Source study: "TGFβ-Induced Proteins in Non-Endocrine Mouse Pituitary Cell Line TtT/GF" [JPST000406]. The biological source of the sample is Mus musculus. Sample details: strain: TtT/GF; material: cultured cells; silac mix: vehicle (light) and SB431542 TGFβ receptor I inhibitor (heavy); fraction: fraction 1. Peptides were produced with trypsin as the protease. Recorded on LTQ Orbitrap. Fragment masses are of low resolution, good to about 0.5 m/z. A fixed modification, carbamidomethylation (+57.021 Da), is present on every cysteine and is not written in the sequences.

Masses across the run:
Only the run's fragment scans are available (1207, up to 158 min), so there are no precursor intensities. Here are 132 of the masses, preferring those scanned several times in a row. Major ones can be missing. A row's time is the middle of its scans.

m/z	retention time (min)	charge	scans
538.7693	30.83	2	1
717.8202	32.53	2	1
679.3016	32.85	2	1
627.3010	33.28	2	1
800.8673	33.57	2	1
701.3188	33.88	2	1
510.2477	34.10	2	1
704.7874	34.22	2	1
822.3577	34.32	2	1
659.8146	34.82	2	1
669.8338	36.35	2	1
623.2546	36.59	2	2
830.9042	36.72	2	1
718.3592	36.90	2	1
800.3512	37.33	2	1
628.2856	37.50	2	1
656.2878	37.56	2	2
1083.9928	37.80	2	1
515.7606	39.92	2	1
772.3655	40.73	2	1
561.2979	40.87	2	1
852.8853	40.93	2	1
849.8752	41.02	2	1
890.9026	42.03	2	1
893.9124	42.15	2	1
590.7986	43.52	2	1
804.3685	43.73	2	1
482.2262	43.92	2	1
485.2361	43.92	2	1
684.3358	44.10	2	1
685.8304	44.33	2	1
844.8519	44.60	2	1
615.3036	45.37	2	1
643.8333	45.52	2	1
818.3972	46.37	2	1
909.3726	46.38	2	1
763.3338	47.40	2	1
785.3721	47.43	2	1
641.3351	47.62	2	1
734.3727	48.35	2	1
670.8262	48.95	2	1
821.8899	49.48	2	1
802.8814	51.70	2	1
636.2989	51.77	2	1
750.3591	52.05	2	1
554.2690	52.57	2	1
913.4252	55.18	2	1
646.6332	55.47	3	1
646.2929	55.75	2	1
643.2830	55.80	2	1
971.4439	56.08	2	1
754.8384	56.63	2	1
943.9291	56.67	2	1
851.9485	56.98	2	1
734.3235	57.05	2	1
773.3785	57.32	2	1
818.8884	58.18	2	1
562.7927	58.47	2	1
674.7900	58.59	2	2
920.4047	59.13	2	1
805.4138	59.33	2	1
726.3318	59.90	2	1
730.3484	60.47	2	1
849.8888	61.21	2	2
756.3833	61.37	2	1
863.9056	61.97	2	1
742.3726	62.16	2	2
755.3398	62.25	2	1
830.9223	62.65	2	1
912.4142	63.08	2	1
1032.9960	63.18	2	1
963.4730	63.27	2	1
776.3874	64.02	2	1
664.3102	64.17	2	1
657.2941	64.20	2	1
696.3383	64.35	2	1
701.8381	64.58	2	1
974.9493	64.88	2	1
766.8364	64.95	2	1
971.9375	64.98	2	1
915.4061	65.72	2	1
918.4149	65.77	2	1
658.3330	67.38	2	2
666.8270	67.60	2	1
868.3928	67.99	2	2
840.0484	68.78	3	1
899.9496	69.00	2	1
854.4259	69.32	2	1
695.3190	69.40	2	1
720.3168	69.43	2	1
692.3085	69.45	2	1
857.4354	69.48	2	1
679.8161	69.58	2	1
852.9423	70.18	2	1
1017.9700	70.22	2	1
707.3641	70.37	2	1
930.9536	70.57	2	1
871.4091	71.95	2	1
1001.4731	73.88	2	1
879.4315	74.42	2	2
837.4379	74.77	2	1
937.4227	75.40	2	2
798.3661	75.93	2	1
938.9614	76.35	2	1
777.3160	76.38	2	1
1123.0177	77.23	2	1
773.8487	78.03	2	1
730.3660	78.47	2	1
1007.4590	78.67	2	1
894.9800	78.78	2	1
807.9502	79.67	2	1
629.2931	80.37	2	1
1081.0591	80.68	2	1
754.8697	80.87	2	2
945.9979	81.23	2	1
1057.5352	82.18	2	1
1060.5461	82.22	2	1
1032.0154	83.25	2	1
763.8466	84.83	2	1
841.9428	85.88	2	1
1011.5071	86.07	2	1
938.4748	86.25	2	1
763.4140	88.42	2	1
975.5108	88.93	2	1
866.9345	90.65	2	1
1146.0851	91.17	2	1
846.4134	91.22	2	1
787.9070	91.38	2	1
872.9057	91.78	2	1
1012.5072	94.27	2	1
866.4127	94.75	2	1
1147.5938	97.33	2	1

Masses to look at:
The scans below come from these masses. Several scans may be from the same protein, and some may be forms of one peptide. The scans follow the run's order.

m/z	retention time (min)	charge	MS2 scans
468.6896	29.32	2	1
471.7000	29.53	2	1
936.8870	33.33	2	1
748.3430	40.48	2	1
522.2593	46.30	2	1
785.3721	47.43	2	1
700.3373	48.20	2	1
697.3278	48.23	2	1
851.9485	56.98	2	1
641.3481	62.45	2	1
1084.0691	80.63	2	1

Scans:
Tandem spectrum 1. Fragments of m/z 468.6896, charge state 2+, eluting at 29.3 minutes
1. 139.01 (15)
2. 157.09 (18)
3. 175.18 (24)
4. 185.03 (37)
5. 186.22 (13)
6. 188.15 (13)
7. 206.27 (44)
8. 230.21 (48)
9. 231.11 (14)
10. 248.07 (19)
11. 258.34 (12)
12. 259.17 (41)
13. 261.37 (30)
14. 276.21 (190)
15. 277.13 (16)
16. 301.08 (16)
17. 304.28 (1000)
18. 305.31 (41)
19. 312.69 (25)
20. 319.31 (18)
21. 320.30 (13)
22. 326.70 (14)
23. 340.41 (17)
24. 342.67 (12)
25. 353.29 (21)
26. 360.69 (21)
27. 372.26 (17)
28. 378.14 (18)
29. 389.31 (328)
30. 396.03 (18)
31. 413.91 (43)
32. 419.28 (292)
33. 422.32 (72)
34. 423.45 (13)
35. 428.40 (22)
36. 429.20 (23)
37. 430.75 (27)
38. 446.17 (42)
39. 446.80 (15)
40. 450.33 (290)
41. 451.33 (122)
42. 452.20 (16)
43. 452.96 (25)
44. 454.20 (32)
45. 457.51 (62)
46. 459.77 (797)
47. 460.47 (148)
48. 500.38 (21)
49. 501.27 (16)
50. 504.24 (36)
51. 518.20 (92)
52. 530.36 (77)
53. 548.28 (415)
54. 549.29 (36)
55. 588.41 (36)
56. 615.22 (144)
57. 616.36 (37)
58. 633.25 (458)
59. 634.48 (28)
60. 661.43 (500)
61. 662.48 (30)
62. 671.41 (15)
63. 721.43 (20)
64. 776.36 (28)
Labelled peaks: 175.18 is y1; 276.21 is b2; 304.28 is y2; 389.31 is b3; 419.28 is y3; 459.77 is prec-H2O^2+; 500.38 is b4-H2O; 518.20 is b4; 530.36 is y4-H2O; 548.28 is y4; 549.29 is y4 isotope; 615.22 is b5-H2O; 616.36 is b5-H2O isotope; 633.25 is b5; 661.43 is y5; 662.48 is y5 isotope; 776.36 is y6
Possible sequences:
#1 CDLEDER: 99%

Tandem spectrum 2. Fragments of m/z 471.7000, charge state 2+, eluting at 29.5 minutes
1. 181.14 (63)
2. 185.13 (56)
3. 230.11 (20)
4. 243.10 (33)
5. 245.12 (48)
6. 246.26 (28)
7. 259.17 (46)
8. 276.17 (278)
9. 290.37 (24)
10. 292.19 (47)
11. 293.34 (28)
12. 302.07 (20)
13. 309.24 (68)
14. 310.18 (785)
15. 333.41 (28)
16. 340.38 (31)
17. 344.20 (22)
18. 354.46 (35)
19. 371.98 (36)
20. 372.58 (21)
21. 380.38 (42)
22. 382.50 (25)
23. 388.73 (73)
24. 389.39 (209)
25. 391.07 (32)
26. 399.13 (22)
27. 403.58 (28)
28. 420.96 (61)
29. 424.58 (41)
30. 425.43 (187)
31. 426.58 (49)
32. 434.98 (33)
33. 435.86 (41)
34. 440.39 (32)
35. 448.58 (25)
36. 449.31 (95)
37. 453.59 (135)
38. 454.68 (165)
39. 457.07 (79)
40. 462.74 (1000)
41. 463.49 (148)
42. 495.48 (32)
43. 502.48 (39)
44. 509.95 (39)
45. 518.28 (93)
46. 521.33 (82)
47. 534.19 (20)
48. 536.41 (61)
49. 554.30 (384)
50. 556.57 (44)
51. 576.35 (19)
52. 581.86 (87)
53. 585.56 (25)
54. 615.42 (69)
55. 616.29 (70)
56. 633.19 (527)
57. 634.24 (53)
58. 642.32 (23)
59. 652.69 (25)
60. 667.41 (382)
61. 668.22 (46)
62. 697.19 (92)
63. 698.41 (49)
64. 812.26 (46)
Relative to scan 1, this peptide measures about 6.02 Da heavier. Recurring here: that scan's b2, b3, b4 and b5. Moved by the same mass: scan 1's y1 to 181.14, y2 to 310.18, y3 to 425.43, y4 to 554.30, y5 to 667.41.
Labelled peaks: 181.14 is y1; 276.17 is b2; 292.19 is y2-H2O; 310.18 is y2; 389.39 is b3; 425.43 is y3; 426.58 is y3 isotope; 462.74 is prec-H2O^2+; 518.28 is b4; 554.30 is y4; 633.19 is b5; 634.24 is b5 isotope; 667.41 is y5; 668.22 is y5 isotope
Possible sequences:
#1 CDLEDER(+6.02): 99%

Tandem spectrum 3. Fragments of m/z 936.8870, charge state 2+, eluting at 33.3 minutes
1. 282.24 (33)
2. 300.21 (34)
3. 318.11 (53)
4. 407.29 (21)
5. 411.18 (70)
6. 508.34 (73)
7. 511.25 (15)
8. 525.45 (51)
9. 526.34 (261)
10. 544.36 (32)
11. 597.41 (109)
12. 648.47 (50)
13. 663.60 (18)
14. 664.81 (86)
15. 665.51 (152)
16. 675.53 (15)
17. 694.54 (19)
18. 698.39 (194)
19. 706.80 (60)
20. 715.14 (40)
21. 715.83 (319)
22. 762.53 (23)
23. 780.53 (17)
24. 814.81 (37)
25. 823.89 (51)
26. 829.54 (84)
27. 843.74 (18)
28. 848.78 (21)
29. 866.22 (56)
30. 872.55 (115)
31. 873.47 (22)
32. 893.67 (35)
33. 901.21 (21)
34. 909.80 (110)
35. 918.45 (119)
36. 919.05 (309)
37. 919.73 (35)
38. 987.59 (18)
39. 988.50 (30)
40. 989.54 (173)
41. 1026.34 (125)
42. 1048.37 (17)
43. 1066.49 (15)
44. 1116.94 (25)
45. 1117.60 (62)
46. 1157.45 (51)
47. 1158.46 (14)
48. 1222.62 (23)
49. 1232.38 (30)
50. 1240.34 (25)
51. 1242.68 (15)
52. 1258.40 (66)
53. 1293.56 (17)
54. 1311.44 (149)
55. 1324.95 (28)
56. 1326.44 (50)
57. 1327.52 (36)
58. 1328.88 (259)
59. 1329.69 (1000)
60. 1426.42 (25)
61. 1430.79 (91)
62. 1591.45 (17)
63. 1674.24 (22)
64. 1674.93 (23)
Labelled peaks: 282.24 is y2; 508.34 is y4-H2O; 526.34 is y4 or b5-H2O; 544.36 is b5; 597.41 is y5; 665.51 is y11^2+; 698.39 is y6; 715.83 is y12^2+; 823.89 is y14^2+; 829.54 is y7; 872.55 is y15^2+; 989.54 is y8; 1117.60 is y9; 1157.45 is b10-H2O; 1329.69 is y11; 1430.79 is y12
Possible sequences:
#1 EPSETPDQCMTADETR(+6.02): 99%

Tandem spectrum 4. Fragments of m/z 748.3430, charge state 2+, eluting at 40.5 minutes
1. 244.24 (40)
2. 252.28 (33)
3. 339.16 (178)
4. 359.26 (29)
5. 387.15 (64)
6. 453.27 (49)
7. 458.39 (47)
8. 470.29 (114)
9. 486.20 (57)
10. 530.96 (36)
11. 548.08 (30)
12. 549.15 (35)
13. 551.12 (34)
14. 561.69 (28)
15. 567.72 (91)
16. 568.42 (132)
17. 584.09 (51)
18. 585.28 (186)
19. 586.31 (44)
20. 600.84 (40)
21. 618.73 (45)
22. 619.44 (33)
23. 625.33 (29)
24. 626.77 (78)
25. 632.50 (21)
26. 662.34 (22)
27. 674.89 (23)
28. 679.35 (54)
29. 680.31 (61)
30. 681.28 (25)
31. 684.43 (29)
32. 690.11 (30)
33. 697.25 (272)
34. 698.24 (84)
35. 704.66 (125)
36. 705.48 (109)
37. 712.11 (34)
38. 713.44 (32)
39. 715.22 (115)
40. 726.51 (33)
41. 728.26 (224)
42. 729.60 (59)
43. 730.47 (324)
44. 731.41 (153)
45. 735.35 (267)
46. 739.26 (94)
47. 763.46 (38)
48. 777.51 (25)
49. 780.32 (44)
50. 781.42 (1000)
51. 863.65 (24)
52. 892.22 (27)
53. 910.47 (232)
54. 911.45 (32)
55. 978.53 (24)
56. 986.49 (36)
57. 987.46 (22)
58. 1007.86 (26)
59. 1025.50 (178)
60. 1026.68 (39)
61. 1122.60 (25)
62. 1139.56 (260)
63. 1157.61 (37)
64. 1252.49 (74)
Labelled peaks: 244.24 is b2; 252.28 is y2; 339.16 is b3-H2O or y3; 470.29 is y4; 585.28 is y5; 586.31 is b5; 684.43 is y6; 697.25 is b6-H2O; 715.22 is b6; 739.26 is prec-H2O^2+; 763.46 is y7-H2O; 781.42 is y7; 910.47 is y8; 911.45 is b8; 1025.50 is y9; 1026.68 is y9 isotope; 1139.56 is y10; 1157.61 is b10
Possible sequences:
#1 ENINDEPVDMSAR(+6.02): 99%

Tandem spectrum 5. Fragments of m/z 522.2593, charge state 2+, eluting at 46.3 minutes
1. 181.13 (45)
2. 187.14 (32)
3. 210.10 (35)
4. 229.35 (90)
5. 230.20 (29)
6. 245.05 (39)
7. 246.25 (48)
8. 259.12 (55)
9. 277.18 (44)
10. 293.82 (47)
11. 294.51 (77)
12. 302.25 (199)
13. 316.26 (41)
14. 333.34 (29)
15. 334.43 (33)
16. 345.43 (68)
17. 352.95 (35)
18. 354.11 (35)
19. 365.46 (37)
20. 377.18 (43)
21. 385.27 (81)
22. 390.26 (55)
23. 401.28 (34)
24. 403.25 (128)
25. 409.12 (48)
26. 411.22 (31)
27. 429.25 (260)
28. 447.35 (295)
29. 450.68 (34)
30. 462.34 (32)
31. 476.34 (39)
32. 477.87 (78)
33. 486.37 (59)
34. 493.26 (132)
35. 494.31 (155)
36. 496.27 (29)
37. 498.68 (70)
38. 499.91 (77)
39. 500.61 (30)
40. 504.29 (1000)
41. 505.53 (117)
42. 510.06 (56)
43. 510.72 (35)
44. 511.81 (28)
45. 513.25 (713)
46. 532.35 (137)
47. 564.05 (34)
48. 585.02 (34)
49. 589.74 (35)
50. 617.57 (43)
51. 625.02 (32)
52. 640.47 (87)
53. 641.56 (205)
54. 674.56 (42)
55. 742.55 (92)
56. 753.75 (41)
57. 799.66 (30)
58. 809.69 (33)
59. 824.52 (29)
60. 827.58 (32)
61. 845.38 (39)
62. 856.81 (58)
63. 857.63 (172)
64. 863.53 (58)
Labelled peaks: 187.14 is b2; 302.25 is b3; 365.46 is y3; 385.27 is b4-H2O; 403.25 is b4; 429.25 is y7^2+; 494.31 is y4; 513.25 is prec-H2O^2+; 532.35 is b5-H2O; 641.56 is y5; 742.55 is y6; 857.63 is y7; 863.53 is b8
Possible sequences:
#1 ADDTFEALR(+6.02): 99%

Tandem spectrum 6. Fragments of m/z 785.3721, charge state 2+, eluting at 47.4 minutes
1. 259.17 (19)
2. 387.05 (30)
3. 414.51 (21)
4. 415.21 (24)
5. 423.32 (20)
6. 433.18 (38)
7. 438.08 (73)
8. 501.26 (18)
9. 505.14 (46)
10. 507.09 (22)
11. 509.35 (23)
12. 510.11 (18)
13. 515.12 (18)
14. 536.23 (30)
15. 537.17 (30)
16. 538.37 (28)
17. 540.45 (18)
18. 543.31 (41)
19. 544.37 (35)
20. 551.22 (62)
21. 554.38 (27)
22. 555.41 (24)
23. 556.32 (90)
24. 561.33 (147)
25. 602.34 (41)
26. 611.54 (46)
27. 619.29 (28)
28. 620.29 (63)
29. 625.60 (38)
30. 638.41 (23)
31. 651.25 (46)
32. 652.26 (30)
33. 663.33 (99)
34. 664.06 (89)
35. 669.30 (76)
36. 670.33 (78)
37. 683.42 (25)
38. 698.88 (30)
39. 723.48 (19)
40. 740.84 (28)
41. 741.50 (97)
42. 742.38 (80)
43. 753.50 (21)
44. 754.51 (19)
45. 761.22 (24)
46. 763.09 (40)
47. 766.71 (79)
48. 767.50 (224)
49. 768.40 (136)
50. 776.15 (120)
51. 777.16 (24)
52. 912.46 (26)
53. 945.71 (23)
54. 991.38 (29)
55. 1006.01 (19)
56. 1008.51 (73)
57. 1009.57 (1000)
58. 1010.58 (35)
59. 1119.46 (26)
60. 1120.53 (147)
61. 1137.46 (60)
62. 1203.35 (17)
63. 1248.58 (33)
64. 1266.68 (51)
Labelled peaks: 415.21 is b4-H2O; 433.18 is b4; 543.31 is b5-H2O; 561.33 is b5; 611.54 is y5; 683.42 is y12^2+; 776.15 is prec-H2O^2+; 912.46 is y8; 1009.57 is y9; 1010.58 is y9 isotope; 1120.53 is y10-NH3; 1248.58 is y11-H2O; 1266.68 is y11
Possible sequences:
#1 FGVEQPEGDEDLTK(+6.02): 99%

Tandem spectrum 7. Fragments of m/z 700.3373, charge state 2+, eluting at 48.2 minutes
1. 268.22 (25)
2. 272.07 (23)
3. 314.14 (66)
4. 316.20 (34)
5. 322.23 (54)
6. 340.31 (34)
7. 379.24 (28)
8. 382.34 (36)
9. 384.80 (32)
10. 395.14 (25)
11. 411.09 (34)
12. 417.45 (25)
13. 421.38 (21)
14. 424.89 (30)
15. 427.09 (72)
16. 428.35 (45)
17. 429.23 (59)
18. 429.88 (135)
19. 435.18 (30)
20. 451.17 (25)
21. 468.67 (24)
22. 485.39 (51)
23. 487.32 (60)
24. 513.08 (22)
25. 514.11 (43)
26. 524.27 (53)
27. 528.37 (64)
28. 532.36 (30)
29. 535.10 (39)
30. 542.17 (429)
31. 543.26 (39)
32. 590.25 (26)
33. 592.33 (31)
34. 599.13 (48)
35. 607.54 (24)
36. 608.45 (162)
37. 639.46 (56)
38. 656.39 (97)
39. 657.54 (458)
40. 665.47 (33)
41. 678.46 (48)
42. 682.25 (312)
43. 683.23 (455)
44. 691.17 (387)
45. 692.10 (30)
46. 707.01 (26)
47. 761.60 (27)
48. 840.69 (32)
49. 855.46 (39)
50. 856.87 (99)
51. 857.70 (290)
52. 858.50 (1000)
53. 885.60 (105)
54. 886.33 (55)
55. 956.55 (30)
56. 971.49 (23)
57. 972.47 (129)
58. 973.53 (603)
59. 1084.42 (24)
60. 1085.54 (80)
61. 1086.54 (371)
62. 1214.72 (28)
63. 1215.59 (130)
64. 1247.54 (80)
Labelled peaks: 314.14 is b3; 316.20 is y2; 417.45 is y3; 429.88 is y7^2+; 487.32 is y8^2+; 524.27 is b5-H2O; 532.36 is y4; 542.17 is b5; 543.26 is b5 isotope; 608.45 is y10^2+; 639.46 is b6; 691.17 is prec-H2O^2+; 858.50 is y7; 973.53 is y8; 1084.42 is b10; 1086.54 is y9; 1215.59 is y10; 1247.54 is b11
Possible sequences:
#1 ALELDPDNDTYK(+6.02): 99%

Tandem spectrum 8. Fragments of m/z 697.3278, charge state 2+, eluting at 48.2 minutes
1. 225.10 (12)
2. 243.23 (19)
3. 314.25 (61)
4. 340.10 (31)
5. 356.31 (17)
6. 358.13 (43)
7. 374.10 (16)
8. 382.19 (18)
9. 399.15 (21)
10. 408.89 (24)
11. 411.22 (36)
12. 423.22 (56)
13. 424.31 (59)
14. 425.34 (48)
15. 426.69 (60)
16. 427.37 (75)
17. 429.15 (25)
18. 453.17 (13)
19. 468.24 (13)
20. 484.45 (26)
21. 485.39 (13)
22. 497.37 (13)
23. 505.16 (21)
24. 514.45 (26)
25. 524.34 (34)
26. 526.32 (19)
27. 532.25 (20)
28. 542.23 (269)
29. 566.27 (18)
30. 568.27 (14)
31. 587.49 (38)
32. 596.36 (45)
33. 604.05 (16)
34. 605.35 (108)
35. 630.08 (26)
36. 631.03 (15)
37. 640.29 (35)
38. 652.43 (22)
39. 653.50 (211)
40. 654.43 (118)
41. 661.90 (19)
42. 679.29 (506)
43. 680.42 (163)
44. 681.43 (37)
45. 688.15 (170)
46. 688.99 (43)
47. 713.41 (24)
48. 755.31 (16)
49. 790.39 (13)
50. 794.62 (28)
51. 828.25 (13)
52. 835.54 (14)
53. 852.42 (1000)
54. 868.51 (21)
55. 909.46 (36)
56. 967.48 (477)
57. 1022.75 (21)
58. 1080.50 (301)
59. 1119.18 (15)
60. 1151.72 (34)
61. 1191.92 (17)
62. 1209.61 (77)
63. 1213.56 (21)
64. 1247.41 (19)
Relative to scan 7, the neutral mass is about 6.02 Da lighter. The peaks in common include scan 7's b3 and b5. Moved by the same mass, divided by the ion's charge: that scan's y3 to 411.22, y4 to 526.32, y7 to 852.42, y7^2+ to 426.69, y8 to 967.48.
Labelled peaks: 314.25 is b3; 411.22 is y3; 426.69 is y7^2+; 427.37 is b4; 484.45 is y8^2+; 514.45 is a5; 524.34 is b5-H2O; 526.32 is y4; 542.23 is b5; 605.35 is y10^2+; 640.29 is y5; 688.15 is prec-H2O^2+; 852.42 is y7; 868.51 is b8; 967.48 is y8; 1080.50 is y9; 1209.61 is y10
Possible sequences:
#1 ALELDPDNDTYK: 99%

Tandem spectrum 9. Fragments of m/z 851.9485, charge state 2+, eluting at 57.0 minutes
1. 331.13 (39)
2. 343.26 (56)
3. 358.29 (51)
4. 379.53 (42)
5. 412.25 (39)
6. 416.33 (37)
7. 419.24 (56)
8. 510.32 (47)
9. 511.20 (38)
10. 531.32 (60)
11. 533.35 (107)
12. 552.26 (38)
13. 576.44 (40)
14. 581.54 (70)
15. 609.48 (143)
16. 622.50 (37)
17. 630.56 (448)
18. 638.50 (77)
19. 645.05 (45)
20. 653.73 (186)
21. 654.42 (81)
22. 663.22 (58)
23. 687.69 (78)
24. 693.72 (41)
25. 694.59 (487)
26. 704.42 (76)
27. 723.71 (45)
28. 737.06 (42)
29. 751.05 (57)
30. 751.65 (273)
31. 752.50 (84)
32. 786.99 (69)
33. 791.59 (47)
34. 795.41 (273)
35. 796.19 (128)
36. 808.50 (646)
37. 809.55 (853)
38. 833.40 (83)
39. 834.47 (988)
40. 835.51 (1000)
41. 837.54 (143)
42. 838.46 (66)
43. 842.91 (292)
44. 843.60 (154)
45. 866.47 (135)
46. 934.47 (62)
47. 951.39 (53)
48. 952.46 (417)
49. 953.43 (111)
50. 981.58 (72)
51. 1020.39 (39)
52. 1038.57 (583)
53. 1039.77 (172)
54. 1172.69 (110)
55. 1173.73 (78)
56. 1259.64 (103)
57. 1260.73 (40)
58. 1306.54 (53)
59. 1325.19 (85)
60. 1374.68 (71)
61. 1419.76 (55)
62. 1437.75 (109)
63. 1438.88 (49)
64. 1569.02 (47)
Labelled peaks: no assignments
Possible sequences: none found

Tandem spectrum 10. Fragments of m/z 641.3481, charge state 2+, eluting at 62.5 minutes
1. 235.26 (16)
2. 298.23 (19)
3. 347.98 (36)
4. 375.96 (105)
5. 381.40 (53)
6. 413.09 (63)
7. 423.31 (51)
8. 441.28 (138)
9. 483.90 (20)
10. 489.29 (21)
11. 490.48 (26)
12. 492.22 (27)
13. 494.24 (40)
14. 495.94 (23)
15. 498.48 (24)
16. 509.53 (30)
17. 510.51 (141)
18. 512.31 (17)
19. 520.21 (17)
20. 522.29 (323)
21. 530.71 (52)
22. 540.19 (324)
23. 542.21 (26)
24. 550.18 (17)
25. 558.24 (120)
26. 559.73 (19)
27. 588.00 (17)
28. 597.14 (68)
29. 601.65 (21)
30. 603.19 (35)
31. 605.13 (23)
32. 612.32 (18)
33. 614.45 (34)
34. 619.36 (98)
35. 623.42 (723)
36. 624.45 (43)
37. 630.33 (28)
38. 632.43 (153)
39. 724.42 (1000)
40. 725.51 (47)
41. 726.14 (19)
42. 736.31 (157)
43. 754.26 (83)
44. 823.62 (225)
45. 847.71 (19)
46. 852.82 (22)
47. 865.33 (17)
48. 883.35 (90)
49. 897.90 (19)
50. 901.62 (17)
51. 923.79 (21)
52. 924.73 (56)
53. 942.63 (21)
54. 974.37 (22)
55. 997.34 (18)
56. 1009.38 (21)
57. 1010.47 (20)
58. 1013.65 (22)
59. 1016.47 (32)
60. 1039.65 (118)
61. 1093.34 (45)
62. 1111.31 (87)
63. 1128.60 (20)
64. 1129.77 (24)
Labelled peaks: 381.40 is y3; 441.28 is b4-H2O; 510.51 is y4; 540.19 is b5-H2O; 558.24 is b5; 623.42 is y5; 624.45 is y5 isotope; 632.43 is prec-H2O^2+; 724.42 is y6; 725.51 is y6 isotope; 823.62 is y7; 883.35 is b8-H2O; 901.62 is b8; 924.73 is y8; 1016.47 is b9; 1039.65 is y9; 1129.77 is b10
Possible sequences:
#1 ELDTVTLEDIK(+6.02): 99%

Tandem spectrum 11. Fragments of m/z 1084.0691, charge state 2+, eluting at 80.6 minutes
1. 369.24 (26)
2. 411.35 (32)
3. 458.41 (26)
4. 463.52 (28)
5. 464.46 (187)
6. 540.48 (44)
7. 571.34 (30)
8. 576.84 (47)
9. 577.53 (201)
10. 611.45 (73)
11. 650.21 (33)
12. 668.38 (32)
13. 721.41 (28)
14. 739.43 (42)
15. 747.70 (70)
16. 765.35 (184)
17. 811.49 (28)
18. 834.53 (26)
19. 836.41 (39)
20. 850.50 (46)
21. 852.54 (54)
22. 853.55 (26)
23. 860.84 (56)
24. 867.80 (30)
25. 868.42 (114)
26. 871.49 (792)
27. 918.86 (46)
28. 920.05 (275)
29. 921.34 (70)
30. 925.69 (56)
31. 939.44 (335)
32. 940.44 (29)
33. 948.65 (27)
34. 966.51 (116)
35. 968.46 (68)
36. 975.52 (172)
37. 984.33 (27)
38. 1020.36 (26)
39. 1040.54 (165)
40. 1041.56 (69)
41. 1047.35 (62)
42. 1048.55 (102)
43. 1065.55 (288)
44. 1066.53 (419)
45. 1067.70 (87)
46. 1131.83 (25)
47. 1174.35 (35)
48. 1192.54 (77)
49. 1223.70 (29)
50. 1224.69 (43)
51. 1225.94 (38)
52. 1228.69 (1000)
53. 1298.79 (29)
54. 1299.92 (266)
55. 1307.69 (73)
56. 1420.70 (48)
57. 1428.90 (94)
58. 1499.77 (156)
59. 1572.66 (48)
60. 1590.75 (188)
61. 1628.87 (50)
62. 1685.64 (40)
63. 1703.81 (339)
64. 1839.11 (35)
Labelled peaks: 464.46 is y4; 577.53 is y5; 668.38 is b6; 721.41 is b7-H2O; 739.43 is b7; 850.50 is b8-H2O; 868.42 is b8; 871.49 is y17^2+; 920.05 is y18^2+; 921.34 is b9-H2O; 939.44 is b9; 940.44 is b9 isotope; 975.52 is y9; 984.33 is y19^2+; 1065.55 is a11; 1131.83 is y11; 1192.54 is b12; 1228.69 is y12; 1299.92 is y13; 1307.69 is b13; 1420.70 is b14; 1428.90 is y14; 1499.77 is y15; 1572.66 is b16-H2O; 1590.75 is b16; 1628.87 is y16; 1703.81 is b17; 1839.11 is y18
Possible sequences:
#1 EAQPLEAEAPGVDLGILPEGR(+6.02): 99%

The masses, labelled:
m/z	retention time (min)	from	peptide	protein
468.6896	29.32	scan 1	CDLEDER	Rap1a (or a close relative)
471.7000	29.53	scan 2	CDLEDER(+6.02)	Rap1a (or a close relative)
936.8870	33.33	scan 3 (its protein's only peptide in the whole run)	EPSETPDQCMTADETR(+6.02)	Cd44 (rests on one peptide)
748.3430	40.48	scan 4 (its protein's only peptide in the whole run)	ENINDEPVDMSAR(+6.02)	Gatad2b (rests on one peptide)
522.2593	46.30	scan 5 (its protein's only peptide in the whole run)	ADDTFEALR(+6.02)	Elob (rests on one peptide)
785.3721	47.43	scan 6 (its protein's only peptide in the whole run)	FGVEQPEGDEDLTK(+6.02)	Polr2a (rests on one peptide)
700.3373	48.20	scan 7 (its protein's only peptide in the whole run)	ALELDPDNDTYK(+6.02)	Sgta (rests on one peptide)
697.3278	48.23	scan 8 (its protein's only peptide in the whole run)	ALELDPDNDTYK	Sgta (rests on one peptide)
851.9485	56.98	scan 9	unknown	-
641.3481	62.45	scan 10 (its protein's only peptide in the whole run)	ELDTVTLEDIK(+6.02)	Psmd3 (rests on one peptide)
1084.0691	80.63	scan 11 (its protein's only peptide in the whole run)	EAQPLEAEAPGVDLGILPEGR(+6.02)	Niban1 (rests on one peptide)